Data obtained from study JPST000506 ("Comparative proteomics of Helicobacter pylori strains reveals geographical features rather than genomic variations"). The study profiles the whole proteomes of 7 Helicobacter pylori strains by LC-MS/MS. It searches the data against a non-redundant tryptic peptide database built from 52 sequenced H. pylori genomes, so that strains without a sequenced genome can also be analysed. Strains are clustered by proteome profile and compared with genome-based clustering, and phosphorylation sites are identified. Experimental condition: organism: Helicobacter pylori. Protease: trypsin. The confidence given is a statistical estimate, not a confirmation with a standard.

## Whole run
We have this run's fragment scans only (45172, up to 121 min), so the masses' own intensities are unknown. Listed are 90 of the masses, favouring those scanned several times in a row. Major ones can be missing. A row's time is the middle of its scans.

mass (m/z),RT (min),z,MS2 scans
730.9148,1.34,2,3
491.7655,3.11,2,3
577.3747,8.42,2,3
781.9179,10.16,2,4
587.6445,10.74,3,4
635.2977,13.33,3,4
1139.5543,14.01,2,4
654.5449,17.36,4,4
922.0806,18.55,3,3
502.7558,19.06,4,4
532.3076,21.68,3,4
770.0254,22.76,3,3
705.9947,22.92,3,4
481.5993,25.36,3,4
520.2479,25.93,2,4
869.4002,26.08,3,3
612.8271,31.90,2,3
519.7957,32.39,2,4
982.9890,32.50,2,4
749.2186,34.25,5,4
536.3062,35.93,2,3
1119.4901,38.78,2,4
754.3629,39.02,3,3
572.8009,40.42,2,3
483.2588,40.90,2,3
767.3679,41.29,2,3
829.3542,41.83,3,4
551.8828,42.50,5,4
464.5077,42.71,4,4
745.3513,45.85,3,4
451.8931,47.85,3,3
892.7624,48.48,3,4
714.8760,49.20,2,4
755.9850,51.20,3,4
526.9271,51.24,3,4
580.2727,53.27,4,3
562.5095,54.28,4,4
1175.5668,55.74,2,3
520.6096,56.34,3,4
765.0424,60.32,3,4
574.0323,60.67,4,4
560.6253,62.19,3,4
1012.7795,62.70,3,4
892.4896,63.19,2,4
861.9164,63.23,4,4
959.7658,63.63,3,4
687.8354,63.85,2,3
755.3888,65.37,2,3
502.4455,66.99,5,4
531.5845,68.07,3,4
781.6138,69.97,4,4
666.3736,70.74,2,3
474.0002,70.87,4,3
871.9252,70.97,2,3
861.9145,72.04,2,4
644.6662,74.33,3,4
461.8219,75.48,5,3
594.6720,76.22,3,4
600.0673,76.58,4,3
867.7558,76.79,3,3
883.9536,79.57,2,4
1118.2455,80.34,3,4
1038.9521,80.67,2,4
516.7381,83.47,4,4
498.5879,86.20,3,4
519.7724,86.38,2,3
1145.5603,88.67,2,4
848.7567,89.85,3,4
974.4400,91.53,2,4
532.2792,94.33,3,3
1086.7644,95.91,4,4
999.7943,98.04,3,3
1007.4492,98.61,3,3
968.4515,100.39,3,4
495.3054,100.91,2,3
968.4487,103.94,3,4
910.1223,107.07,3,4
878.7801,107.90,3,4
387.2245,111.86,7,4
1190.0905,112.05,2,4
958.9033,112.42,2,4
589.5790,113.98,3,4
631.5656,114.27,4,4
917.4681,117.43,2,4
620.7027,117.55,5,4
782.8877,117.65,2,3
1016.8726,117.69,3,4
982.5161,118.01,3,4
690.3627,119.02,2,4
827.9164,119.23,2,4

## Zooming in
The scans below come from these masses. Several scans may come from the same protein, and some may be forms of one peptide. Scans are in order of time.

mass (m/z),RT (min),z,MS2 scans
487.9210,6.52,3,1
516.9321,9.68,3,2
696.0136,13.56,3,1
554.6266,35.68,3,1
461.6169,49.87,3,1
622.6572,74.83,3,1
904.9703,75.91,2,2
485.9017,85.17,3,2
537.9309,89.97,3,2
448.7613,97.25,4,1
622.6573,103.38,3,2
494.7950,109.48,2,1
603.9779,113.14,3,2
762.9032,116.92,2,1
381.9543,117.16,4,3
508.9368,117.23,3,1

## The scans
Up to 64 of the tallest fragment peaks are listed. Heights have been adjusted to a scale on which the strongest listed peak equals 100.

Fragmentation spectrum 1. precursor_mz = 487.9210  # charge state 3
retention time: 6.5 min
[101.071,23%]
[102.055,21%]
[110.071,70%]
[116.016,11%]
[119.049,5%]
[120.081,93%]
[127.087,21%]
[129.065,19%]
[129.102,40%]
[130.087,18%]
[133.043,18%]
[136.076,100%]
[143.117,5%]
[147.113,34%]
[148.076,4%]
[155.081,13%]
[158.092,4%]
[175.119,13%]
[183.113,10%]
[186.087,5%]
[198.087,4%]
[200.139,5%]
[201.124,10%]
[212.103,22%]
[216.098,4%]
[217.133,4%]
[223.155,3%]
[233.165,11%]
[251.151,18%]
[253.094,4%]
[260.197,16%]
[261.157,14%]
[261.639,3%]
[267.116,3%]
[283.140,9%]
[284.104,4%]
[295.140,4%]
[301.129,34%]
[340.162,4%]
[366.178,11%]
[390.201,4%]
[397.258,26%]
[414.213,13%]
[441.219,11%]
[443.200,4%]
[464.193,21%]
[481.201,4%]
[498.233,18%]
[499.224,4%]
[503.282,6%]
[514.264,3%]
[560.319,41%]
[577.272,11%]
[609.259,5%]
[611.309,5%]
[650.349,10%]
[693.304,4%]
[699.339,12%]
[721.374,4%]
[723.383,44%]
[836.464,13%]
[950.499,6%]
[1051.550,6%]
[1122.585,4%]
Rank 1: AGPNATNLYYHLK (99%)
From: Hop family outer membrane protein HopE (hopE, A0A0L0Q522)
Assignments: 136.076 [imm(Y)] | 110.071 [imm(H)] | 723.383 [y5] | 560.319 [y4] | 129.102 [y1-H2O] | 147.113 [y1] | 301.129 [int(YH)] | 397.258 [y3] | 101.071 [a2] | 212.103 [int(PN)] | 127.087 [int(GP-CO)] | 464.193 [int(YYH)] | 129.065 [b2] | 251.151 [int(HL)] | 498.233 [int(PNATN)] | 130.087 [y1-NH3] | 260.197 [y2] | 414.213 [int(YHL)] | 155.081 [int(GP)] | 836.464 [y6] | 577.272 [int(LYYH)] | 283.140 [int(PNA)] | 950.499 [y7] | 1051.550 [y8] | 609.259 [b7-NH3] | 186.087 [int(NA)] | 1122.585 [y9] | 216.098 [int(TN)] | 721.374 [b8-H2O] | 198.087 [int(TN-H2O)] | 158.092 [int(NA-CO)] | 340.162 [b4] | 223.155 [int(HL-CO)]

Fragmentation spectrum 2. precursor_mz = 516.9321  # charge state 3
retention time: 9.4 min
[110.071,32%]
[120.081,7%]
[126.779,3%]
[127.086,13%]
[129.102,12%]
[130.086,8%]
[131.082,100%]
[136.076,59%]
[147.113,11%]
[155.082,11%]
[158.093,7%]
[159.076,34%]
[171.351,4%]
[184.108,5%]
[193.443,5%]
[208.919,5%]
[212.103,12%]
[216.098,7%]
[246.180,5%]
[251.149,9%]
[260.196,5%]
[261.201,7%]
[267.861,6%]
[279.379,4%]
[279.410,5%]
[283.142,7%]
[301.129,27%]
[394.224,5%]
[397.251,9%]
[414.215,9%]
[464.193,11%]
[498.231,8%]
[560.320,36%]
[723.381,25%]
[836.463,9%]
Against scan 1, the neutral mass is about 87.03 Da heavier. Shared peaks include scan 1's y1, y2, y3, y4, y5 and y6. Shifted by that mass: scan 1's b2 to 216.098 (b3 here).
Rank 1: SAGPNATNLYYHLK (99%)
From: Hop family outer membrane protein HopE (hopE, A0A0L0Q522)
Assignments: 131.082 [a2] | 136.076 [imm(Y)] | 560.320 [y4] | 159.076 [b2] | 110.071 [imm(H)] | 301.129 [int(YH)] | 723.381 [y5] | 127.086 [int(GP-CO)] | 129.102 [y1-H2O] | 212.103 [int(PN)] | 464.193 [int(YYH)] | 147.113 [y1] | 155.082 [int(GP)] | 251.149 [int(HL)] | 397.251 [y3] | 414.215 [int(YHL)] | 836.463 [y6] | 130.086 [y1-NH3] | 498.231 [b6] | 216.098 [b3] | 283.142 [int(PNA)] | 260.196 [y2] | 184.108 [int(PN-CO)]

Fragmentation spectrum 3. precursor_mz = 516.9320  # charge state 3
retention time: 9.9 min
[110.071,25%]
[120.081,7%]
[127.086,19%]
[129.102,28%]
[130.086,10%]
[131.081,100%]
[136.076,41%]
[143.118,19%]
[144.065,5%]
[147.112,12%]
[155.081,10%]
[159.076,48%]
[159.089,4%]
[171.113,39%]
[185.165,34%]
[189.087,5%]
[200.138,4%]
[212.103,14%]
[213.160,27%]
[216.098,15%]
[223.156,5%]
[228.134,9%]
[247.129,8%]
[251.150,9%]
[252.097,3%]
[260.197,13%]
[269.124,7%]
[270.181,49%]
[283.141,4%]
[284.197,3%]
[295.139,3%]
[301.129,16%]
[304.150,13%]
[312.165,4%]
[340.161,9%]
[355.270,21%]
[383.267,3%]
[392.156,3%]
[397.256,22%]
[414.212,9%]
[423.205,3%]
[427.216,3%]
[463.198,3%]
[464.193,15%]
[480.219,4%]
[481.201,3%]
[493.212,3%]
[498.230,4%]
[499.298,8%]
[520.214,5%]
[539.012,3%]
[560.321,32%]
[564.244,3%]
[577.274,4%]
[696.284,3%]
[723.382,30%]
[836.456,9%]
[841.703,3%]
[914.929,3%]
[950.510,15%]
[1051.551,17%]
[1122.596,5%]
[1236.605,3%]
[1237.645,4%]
Same precursor as scan 2. Shared peaks include scan 2's b2, b3, b6, y1, y2, y3, y4 and y5.
Rank 1: SAGPNATNLYYHLK (99%)
From: Hop family outer membrane protein HopE (hopE, A0A0L0Q522)
Assignments: 131.081 [a2] | 159.076 [b2] | 136.076 [imm(Y)] | 560.321 [y4] | 723.382 [y5] | 129.102 [y1-H2O] | 110.071 [imm(H)] | 397.256 [y3] | 127.086 [int(GP-CO)] | 1051.551 [y8] | 301.129 [int(YH)] | 464.193 [int(YYH)] | 950.510 [y7] | 216.098 [b3] | 212.103 [int(PN)] | 260.197 [y2] | 147.112 [y1] | 155.081 [int(GP)] | 130.086 [y1-NH3] | 340.161 [int(AGPN)] | 414.212 [int(YHL)] | 251.150 [int(HL)] | 228.134 [int(NL)] | 269.124 [int(GPN)] | 1122.596 [y9] | 223.156 [int(HL-CO)] | 577.274 [int(LYYH)] | 283.141 [int(PNA)] | 498.230 [b6] | 480.219 [b6-H2O] | 200.138 [int(NL-CO)] | 295.139 [b4-H2O] | 481.201 [b6-NH3]

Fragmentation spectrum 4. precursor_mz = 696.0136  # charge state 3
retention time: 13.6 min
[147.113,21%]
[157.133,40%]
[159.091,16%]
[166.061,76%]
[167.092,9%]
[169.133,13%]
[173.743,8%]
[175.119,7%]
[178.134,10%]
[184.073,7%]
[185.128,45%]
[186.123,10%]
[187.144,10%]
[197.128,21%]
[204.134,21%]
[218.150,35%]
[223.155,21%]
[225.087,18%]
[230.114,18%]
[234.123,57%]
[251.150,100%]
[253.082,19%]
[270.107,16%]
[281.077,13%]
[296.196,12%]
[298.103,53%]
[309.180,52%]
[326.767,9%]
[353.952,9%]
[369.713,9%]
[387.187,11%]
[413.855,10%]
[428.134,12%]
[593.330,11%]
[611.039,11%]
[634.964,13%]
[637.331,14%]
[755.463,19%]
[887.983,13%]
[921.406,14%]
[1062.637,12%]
Rank 1: no reliable match

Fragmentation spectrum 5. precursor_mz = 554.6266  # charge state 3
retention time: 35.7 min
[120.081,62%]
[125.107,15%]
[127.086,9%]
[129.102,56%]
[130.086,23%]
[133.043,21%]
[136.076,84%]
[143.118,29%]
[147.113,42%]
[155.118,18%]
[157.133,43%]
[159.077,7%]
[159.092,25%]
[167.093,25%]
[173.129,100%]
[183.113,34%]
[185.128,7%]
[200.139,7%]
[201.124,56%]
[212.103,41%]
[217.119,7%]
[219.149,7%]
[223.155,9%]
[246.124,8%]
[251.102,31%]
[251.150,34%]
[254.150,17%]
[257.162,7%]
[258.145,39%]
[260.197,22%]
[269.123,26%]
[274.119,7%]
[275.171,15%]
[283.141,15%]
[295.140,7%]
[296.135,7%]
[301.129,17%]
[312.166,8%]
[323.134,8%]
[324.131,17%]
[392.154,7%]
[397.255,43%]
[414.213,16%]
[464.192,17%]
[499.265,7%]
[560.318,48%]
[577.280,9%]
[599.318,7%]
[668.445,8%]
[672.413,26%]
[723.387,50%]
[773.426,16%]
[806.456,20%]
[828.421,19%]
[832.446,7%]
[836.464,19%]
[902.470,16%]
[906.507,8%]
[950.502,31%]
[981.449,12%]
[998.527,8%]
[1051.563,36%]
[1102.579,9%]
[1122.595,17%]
Against scan 2, the neutral mass is about 113.08 Da heavier. The peaks in common include that scan's y1, y2, y3, y4, y5 and y6.
Rank 1: LSAGPNATNLYYHLK (99%)
From: Hop family outer membrane protein HopE (hopE, A0A0L0Q522)
Assignments: 173.129 [a2] | 136.076 [imm(Y)] | 201.124 [b2] | 129.102 [y1-H2O] | 723.387 [y5] | 560.318 [y4] | 397.255 [y3] | 147.113 [y1] | 212.103 [int(PN)] | 1051.563 [y8] | 251.150 [int(HL)] | 183.113 [b2-H2O] | 950.502 [y7] | 269.123 [int(GPN)] | 130.086 [y1-NH3] | 260.197 [y2] | 836.464 [y6] | 301.129 [int(YH)] | 1122.595 [y9] | 464.192 [int(YYH)] | 254.150 [b3-H2O] | 414.213 [int(YHL)] | 283.141 [int(PNA)] | 577.280 [int(LYYH)] | 223.155 [int(HL-CO)] | 159.077 [int(SA)]

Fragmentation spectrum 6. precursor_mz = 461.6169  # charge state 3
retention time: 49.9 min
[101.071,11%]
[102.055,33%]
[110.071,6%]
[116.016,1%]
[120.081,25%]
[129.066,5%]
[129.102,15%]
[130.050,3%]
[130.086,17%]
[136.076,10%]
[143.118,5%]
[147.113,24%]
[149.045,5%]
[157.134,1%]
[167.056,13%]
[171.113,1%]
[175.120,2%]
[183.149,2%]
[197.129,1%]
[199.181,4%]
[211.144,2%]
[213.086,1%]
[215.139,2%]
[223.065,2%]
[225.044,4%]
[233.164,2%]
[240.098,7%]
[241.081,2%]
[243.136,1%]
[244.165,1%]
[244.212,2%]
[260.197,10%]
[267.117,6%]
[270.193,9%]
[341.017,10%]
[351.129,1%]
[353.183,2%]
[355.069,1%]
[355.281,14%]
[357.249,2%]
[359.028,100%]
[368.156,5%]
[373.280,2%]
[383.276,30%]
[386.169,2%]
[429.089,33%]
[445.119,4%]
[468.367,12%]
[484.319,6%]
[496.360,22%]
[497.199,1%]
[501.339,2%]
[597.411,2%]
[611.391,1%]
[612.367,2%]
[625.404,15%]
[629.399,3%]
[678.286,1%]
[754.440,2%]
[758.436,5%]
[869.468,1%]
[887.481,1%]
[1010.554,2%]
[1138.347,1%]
Rank 1: RLLLEEQQILK (99%)
From: Septum formation initiator (RGC53_06815, A0AAW8XI86)
Assignments: 102.055 [imm(E)] | 383.276 [b3] | 147.113 [y1] | 496.360 [b4] | 130.086 [y1-NH3] | 625.404 [b5] | 129.102 [y1-H2O] | 355.281 [a3] | 468.367 [a4] | 101.071 [imm(Q)] | 260.197 [y2] | 270.193 [b2] | 484.319 [y4-NH3] | 758.436 [y6] | 368.156 [int(EQQ-H2O)] | 629.399 [y5] | 386.169 [int(EQQ)] | 373.280 [y3] | 501.339 [y4] | 597.411 [a5] | 754.440 [b6] | 612.367 [y5-NH3] | 1010.554 [b8] | 869.468 [y7-H2O] | 887.481 [y7]

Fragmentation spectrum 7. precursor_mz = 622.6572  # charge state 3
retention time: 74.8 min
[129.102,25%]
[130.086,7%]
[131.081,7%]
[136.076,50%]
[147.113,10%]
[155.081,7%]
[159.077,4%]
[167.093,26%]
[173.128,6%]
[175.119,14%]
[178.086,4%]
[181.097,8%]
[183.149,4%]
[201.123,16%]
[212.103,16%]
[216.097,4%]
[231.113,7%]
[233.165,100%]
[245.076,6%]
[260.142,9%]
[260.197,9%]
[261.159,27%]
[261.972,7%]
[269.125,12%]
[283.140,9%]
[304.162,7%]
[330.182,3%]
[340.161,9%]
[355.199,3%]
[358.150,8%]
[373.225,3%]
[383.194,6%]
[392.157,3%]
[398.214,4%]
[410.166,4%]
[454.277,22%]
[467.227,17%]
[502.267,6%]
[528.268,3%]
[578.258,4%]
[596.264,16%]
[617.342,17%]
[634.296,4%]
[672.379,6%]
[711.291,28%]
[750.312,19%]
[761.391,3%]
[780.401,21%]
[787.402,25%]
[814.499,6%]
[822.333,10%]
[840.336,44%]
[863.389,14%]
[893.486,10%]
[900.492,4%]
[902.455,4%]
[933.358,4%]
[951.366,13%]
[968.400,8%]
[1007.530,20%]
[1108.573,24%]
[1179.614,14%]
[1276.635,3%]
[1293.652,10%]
Rank 1: FLSAGPNATNLYYH[+57.0215]LK (90%)
From: Hop family outer membrane protein HopE (hopE, A0A0L0Q522)
Assignments: 233.165 [a2] | 136.076 [imm(Y)] | 261.159 [b2] | 129.102 [y1-H2O] | 1108.573 [y8] | 454.277 [y3] | 780.401 [y5] | 1007.530 [y7] | 617.342 [y4] | 212.103 [int(PN)] | 201.123 [int(LS)] | 1179.614 [y9] | 269.125 [int(GPN)] | 893.486 [y6] | 1293.652 [y10] | 147.113 [y1] | 260.197 [y2] | 283.140 [int(PNA)] | 340.161 [int(AGPN)] | 358.150 [int(YH[+57.0215])] | 131.081 [int(SA-CO)] | 130.086 [y1-NH3] | 155.081 [int(GP)] | 173.128 [int(LS-CO)] | 159.077 [int(SA)] | 634.296 [int(LYYH[+57.0215])] | 216.097 [int(TN)] | 330.182 [b3-H2O] | 1276.635 [y10-NH3]

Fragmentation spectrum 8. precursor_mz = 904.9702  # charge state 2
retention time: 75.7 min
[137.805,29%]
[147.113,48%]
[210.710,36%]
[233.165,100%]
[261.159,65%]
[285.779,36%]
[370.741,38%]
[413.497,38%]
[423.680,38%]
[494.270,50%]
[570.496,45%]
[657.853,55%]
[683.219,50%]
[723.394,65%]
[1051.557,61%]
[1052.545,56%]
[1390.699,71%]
Relative to scan 7, this peptide measures about 57.02 Da lighter. Shared peaks include scan 7's b2 and y1. Moved by the same mass: that scan's y8 to 1051.557.
Rank 1: FLSAGPNATNLYYHLK (90%)
From: Hop family outer membrane protein HopE (hopE, A0A0L0Q522)
Assignments: 233.165 [a2] | 1390.699 [y12] | 261.159 [b2] | 1051.557 [y8] | 147.113 [y1]

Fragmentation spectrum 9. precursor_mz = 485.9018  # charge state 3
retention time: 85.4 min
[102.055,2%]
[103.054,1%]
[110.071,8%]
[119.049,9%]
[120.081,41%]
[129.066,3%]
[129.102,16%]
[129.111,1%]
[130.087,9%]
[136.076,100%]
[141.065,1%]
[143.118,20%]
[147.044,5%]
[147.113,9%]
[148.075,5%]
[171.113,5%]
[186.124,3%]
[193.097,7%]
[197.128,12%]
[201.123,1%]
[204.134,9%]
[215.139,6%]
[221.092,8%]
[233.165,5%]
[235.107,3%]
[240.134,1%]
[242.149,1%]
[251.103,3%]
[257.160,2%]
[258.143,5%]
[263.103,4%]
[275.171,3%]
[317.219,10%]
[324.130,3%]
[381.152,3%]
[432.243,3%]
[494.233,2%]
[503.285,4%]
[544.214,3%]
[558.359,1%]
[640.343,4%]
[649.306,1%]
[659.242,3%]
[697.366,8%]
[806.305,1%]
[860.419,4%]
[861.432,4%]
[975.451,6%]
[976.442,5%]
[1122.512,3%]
Rank 1: YGLFDYGHADLGK (99%)
From: Hop family outer membrane protein HopE (hopE, A0A0L0Q522)
Assignments: 136.076 [imm(Y)] | 120.081 [imm(F)] | 143.118 [int(GL-CO)] | 129.102 [y1-H2O] | 317.219 [y3] | 204.134 [y2] | 147.113 [y1] | 130.087 [y1-NH3] | 221.092 [b2] | 697.366 [y7] | 110.071 [imm(H)] | 193.097 [a2] | 975.451 [y9] | 171.113 [int(GL)] | 263.103 [int(FD)] | 640.343 [y6] | 503.285 [y5] | 860.419 [y8] | 1122.512 [y10] | 186.124 [y2-H2O] | 324.130 [int(HAD)] | 432.243 [y4] | 381.152 [int(GHAD)] | 235.107 [int(FD-CO)]

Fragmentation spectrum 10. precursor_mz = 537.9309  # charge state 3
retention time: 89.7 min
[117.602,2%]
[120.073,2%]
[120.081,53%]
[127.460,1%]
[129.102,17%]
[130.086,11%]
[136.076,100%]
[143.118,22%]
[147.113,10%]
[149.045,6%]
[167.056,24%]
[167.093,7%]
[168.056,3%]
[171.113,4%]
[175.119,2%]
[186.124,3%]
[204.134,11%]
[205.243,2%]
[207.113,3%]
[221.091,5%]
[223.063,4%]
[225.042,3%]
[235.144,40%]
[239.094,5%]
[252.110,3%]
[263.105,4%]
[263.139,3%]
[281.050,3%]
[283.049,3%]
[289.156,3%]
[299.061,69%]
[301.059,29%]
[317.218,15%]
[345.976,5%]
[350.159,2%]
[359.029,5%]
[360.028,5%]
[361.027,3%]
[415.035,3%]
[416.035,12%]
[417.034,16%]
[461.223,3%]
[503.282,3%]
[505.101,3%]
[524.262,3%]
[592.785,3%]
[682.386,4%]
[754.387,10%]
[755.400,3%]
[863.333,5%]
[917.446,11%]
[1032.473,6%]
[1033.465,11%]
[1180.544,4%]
Against scan 9, the neutral mass is about 156.09 Da heavier. Shared peaks include that scan's y1, y2, y3 and y5.
Rank 1: VYGLFDYGH[+57.0215]ADLGK (70%)
From: Hop family outer membrane protein HopE (hopE, A0A0L0Q522), if the peptide is right
Assignments: 136.076 [imm(Y)] | 120.081 [imm(F)] | 235.144 [a2] | 143.118 [int(GL-CO)] | 129.102 [y1-H2O] | 317.218 [y3] | 917.446 [y8] | 204.134 [y2] | 130.086 [y1-NH3] | 147.113 [y1] | 754.387 [y7] | 1032.473 [y9] | 221.091 [int(YG)] | 1180.544 [b10] | 171.113 [int(GL)] | 186.124 [y2-H2O] | 503.282 [y5] | 263.139 [b2] | 252.110 [int(GH[+57.0215])]

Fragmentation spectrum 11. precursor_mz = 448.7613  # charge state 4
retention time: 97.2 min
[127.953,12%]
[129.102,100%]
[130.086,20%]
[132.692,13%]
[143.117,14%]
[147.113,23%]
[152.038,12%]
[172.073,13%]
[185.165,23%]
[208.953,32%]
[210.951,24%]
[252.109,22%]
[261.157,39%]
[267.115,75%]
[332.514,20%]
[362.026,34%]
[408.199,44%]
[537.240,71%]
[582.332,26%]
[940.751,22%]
Rank 1: HNGVEFGVRVPLLINK (90%)
From: Hop family outer membrane protein HopE (hopE, A0A0L0Q522)
Assignments: 129.102 [y1-H2O] | 537.240 [b5] | 408.199 [b4] | 261.157 [y2] | 147.113 [y1] | 252.109 [b2] | 130.086 [y1-NH3]

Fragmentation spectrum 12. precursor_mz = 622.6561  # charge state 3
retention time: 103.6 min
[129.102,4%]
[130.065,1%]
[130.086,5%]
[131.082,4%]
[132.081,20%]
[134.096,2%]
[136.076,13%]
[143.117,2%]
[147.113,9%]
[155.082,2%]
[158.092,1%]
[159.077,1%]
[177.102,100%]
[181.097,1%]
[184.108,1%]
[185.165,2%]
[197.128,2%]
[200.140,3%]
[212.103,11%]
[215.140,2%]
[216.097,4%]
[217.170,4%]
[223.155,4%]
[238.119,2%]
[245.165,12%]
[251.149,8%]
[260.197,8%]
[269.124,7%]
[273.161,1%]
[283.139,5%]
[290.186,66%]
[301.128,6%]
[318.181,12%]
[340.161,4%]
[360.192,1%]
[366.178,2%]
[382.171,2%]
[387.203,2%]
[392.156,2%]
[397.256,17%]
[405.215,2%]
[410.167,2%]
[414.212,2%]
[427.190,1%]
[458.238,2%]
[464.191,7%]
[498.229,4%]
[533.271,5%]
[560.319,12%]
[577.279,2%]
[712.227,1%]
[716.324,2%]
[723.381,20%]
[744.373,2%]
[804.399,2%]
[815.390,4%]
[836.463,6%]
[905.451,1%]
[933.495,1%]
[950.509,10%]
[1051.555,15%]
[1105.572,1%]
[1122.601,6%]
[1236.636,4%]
Relative to scan 8, the neutral mass is about 57.02 Da heavier. Recurring here: that scan's y1 and y8. Shifted by that mass: that scan's b2 to 318.181.
Rank 1: [+57.0215]-FLSAGPNATNLYYHLK (75%)
From: Hop family outer membrane protein HopE (hopE, A0A0L0Q522), if the peptide is right
Assignments: 177.102 [a1] | 290.186 [a2] | 723.381 [y5] | 397.256 [y3] | 1051.555 [y8] | 136.076 [imm(Y)] | 318.181 [b2] | 560.319 [y4] | 212.103 [int(PN)] | 950.509 [y7] | 147.113 [y1] | 251.149 [int(HL)] | 260.197 [y2] | 464.191 [int(YYH)] | 269.124 [int(GPN)] | 301.128 [int(YH)] | 1122.601 [y9] | 836.463 [y6] | 533.271 [b5] | 130.086 [y1-NH3] | 283.139 [int(PNA)] | 129.102 [y1-H2O] | 1236.636 [y10] | 223.155 [int(HL-CO)] | 340.161 [int(AGPN)] | 131.082 [int(SA-CO)] | 498.229 [int(PNATN)] | 216.097 [int(TN)] | 387.203 [b3-H2O] | 458.238 [b4-H2O] | 405.215 [b3] | 155.082 [int(GP)] | 414.212 [int(YHL)] | 744.373 [b7] | 577.279 [int(LYYH)] | 159.077 [int(SA)] | 1105.572 [y9-NH3] | 184.108 [int(PN-CO)]

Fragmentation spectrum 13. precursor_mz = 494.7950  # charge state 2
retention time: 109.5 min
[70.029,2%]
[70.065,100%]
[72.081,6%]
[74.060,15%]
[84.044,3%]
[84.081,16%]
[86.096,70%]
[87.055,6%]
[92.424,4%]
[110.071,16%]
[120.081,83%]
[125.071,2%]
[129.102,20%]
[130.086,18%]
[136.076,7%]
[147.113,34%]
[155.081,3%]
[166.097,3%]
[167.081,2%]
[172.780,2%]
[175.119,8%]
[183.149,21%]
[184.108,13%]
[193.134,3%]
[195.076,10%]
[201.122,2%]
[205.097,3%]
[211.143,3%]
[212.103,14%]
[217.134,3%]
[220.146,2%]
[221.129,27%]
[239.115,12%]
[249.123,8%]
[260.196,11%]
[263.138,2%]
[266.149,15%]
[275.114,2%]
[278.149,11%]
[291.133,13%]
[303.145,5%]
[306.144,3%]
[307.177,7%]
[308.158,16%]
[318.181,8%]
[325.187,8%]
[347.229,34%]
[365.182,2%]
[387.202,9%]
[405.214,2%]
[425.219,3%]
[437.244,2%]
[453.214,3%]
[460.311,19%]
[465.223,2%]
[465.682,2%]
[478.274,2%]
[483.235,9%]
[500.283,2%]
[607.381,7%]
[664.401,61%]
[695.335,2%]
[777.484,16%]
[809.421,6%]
Rank 1: NPLGFISLK (99%)
From: Membrane protein insertase YidC (yidC, A0ABD7CEQ5)
Assignments: 70.065 [imm(P)] | 120.081 [imm(F)] | 86.096 [imm(L/I)] | 664.401 [y6] | 347.229 [y3] | 147.113 [y1] | 183.149 [int(PL-CO)] | 129.102 [y1-H2O] | 460.311 [y4] | 130.086 [y1-NH3] | 777.484 [y7] | 308.158 [b3-NH3] | 84.081 [imm(K-NH3)] | 212.103 [b2] | 184.108 [a2] | 260.196 [y2] | 195.076 [b2-NH3] | 318.181 [int(LGF)] | 325.187 [b3] | 307.177 [b3-H2O] | 607.381 [y5] | 87.055 [a1] | 211.143 [int(PL)] | 205.097 [int(GF)] | 201.122 [int(IS)] | 405.214 [int(GFIS)] | 365.182 [b4-NH3]

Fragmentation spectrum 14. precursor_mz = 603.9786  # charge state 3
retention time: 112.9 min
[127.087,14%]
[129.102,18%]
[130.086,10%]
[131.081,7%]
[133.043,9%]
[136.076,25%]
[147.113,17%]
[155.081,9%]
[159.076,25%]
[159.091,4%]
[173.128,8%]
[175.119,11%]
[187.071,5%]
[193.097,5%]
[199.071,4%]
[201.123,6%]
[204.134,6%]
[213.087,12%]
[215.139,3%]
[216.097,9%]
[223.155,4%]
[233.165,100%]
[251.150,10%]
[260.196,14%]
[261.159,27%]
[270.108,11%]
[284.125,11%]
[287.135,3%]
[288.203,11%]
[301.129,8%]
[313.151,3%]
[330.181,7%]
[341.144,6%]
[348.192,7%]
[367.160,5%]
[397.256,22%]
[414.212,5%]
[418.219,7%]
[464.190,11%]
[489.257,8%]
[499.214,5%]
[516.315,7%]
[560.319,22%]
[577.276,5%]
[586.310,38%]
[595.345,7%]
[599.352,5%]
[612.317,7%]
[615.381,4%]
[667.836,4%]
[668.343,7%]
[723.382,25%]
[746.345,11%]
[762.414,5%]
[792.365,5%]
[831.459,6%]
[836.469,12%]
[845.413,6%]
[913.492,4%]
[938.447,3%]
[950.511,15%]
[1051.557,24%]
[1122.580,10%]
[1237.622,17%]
Against scan 8, this peptide measures about 0.99 Da heavier. The peaks in common include that scan's b2, y1 and y8.
Rank 1: FLSAGPN[+0.9840]ATNLYYHLK (98%)
From: Hop family outer membrane protein HopE (hopE, A0A0L0Q522)
Assignments: 233.165 [a2] | 261.159 [b2] | 136.076 [imm(Y)] | 723.382 [y5] | 159.076 [int(SA)] | 1051.557 [y8] | 560.319 [y4] | 397.256 [y3] | 129.102 [y1-H2O] | 1237.622 [y10] | 147.113 [y1] | 950.511 [y7] | 260.196 [y2] | 127.087 [int(GP-CO)] | 213.087 [int(PN[+0.9840])] | 836.469 [y6] | 464.190 [int(YYH)] | 284.125 [int(PN[+0.9840]A)] | 270.108 [int(GPN[+0.9840])] | 130.086 [y1-NH3] | 251.150 [int(HL)] | 216.097 [int(TN)] | 155.081 [int(GP)] | 173.128 [int(LS-CO)] | 301.129 [int(YH)] | 330.181 [b3-H2O] | 131.081 [int(SA-CO)] | 348.192 [b3] | 201.123 [int(LS)] | 341.144 [int(AGPN[+0.9840])] | 187.071 [int(N[+0.9840]A)] | 499.214 [int(PN[+0.9840]ATN)] | 414.212 [int(YHL)] | 577.276 [int(LYYH)] | 223.155 [int(HL-CO)] | 667.836 [y11²⁺] | 287.135 [int(ATN)] | 313.151 [int(SAGP)]

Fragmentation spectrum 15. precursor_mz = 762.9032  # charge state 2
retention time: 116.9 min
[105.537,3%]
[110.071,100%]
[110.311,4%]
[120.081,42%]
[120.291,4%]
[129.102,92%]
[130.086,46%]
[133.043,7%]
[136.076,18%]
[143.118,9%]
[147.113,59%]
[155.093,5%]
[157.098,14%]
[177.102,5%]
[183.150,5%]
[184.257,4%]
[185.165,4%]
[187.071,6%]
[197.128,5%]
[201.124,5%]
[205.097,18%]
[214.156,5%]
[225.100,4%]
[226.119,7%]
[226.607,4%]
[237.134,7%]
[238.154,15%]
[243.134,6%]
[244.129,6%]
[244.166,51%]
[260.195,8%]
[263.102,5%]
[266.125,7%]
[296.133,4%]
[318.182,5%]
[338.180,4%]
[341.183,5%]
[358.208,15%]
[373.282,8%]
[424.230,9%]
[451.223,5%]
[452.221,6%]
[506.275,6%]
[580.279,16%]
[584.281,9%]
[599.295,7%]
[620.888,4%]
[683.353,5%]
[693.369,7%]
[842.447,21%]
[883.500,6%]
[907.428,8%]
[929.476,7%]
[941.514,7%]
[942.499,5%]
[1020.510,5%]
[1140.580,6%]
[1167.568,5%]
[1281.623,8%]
Rank 1: GFLEHVSHLFNPK (99%)
From: Membrane protein insertase YidC (yidC, A0ABD7CEQ5)
Assignments: 110.071 [imm(H)] | 129.102 [y1-H2O] | 147.113 [y1] | 244.166 [y2] | 130.086 [y1-NH3] | 120.081 [imm(F)] | 842.447 [y7] | 205.097 [b2] | 358.208 [y3] | 584.281 [b5] | 907.428 [b8] | 1281.623 [b11] | 237.134 [int(HV)] | 941.514 [y8] | 243.134 [int(LE)] | 318.182 [b3] | 683.353 [b6] | 1020.510 [b9] | 177.102 [a2] | 341.183 [y3-NH3] | 225.100 [int(SH)] | 338.180 [int(SHL)]

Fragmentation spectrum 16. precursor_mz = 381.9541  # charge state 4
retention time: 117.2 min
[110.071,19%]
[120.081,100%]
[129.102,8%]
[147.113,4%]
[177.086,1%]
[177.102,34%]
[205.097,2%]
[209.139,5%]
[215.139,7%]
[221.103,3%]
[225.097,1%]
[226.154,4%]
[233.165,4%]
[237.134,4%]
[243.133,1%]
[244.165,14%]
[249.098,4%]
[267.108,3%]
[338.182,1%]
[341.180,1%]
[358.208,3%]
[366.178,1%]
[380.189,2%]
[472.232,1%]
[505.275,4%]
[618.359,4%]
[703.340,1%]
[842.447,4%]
Same neutral mass as scan 15, at another charge and at about the same time. Shared peaks include that scan's b2, y1, y2, y3 and y7.
Rank 1: GFLEHVSHLFNPK (99%)
From: Membrane protein insertase YidC (yidC, A0ABD7CEQ5)
Assignments: 120.081 [imm(F)] | 177.102 [a2] | 110.071 [imm(H)] | 244.165 [y2] | 129.102 [y1-H2O] | 215.139 [int(LE-CO)] | 209.139 [int(HV-CO)] | 842.447 [y7] | 505.275 [y4] | 237.134 [int(HV)] | 249.098 [int(EH-H2O)] | 226.154 [y2-H2O] | 147.113 [y1] | 618.359 [y5] | 267.108 [int(EH)] | 358.208 [y3] | 205.097 [b2] | 380.189 [int(LEH)] | 366.178 [int(EHV)] | 225.097 [int(SH)] | 338.182 [int(SHL)] | 341.180 [y3-NH3] | 243.133 [int(LE)]

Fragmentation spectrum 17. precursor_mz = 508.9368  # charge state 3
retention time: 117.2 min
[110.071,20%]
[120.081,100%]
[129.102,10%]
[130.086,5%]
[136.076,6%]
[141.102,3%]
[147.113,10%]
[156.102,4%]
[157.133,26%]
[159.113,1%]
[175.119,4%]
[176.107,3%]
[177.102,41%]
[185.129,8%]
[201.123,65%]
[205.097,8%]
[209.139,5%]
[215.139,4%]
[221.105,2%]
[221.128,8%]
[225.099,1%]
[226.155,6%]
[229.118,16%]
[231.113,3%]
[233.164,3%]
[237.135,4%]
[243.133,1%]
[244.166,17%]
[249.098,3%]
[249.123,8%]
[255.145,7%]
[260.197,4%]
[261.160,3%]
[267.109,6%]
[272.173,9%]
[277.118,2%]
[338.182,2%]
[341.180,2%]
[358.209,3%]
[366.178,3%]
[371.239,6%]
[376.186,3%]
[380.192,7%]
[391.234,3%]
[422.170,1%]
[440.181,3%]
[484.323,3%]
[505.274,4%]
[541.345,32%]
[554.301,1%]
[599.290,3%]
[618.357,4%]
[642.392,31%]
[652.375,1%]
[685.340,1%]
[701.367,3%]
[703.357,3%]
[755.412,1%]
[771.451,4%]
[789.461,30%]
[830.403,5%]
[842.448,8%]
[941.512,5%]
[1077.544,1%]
The same neutral mass as scan 16, in a different charge state and at about the same time. Shared peaks include scan 16's b2, y1, y2, y3, y4, y5 and y7.
Rank 1: GFLEHVSHLFNPK (99%)
From: Membrane protein insertase YidC (yidC, A0ABD7CEQ5)
Assignments: 120.081 [imm(F)] | 177.102 [a2] | 110.071 [imm(H)] | 244.166 [y2] | 147.113 [y1] | 129.102 [y1-H2O] | 842.448 [y7] | 205.097 [b2] | 380.192 [int(LEH)] | 226.155 [y2-H2O] | 941.512 [y8] | 130.086 [y1-NH3] | 618.357 [y5] | 505.274 [y4] | 358.209 [y3] | 366.178 [int(EHV)] | 341.180 [y3-NH3] | 338.182 [int(SHL)] | 755.412 [y6]
Probable second peptide in the scan: ALEFYMLK [z=2] - 185.129 [b2] | 260.197 [y2] | 391.234 [y3] | 554.301 [y4] | 701.367 [y5] | 830.403 [y6]

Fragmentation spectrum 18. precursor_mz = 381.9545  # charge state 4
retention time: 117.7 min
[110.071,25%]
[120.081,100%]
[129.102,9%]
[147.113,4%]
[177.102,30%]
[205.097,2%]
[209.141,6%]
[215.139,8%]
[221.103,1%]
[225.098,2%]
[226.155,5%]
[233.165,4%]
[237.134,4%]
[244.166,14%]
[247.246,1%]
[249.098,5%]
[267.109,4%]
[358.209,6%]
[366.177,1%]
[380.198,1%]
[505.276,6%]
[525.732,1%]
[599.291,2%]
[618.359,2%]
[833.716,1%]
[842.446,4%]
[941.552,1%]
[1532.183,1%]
Same neutral mass as scan 17, at another charge and at about the same time. Recurring here: scan 17's b2, y1, y2, y3, y4, y5 and y7.
Rank 1: GFLEHVSHLFNPK (99%)
From: Membrane protein insertase YidC (yidC, A0ABD7CEQ5)
Assignments: 120.081 [imm(F)] | 177.102 [a2] | 110.071 [imm(H)] | 244.166 [y2] | 129.102 [y1-H2O] | 209.141 [int(HV-CO)] | 505.276 [y4] | 358.209 [y3] | 249.098 [int(EH-H2O)] | 226.155 [y2-H2O] | 237.134 [int(HV)] | 842.446 [y7] | 147.113 [y1] | 267.109 [int(EH)] | 618.359 [y5] | 225.098 [int(SH)] | 205.097 [b2] | 366.177 [int(EHV)]

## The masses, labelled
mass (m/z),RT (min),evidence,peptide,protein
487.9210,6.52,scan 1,AGPNATNLYYHLK,hopE
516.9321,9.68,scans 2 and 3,SAGPNATNLYYHLK,hopE
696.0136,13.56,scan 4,unknown,-
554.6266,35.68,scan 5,LSAGPNATNLYYHLK,hopE
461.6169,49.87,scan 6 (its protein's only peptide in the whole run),RLLLEEQQILK,Septum formation initiator (A0AAW8XI86) (rests on one peptide)
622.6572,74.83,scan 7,FLSAGPNATNLYYH[+57.0215]LK,hopE
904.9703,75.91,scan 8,FLSAGPNATNLYYHLK,hopE
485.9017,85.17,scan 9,YGLFDYGHADLGK,hopE
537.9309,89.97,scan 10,VYGLFDYGH[+57.0215]ADLGK (uncertain),"hopE, if the peptide is right"
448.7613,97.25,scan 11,HNGVEFGVRVPLLINK,hopE
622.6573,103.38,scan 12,[+57.0215]-FLSAGPNATNLYYHLK (uncertain),"hopE, if the peptide is right"
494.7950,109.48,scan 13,NPLGFISLK,yidC
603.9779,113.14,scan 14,FLSAGPN[+0.9840]ATNLYYHLK,hopE
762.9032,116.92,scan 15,GFLEHVSHLFNPK,yidC
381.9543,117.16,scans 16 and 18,GFLEHVSHLFNPK,yidC
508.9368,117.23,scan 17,GFLEHVSHLFNPK,yidC

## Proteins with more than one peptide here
- Scans 1, 2, 3, 5, 7, 8, 9, 11 and 14: 6 peptides of Hop family outer membrane protein HopE (hopE, A0A0L0Q522). These scans cover residues 115-127 and 229-260 of its 273 residues. Scans 10 and 12 may belong here too.
- Scans 13, 15, 16, 17 and 18: 2 peptides of Membrane protein insertase YidC (yidC, A0ABD7CEQ5). These scans cover residues 107-119 and 290-298 of its 547 residues.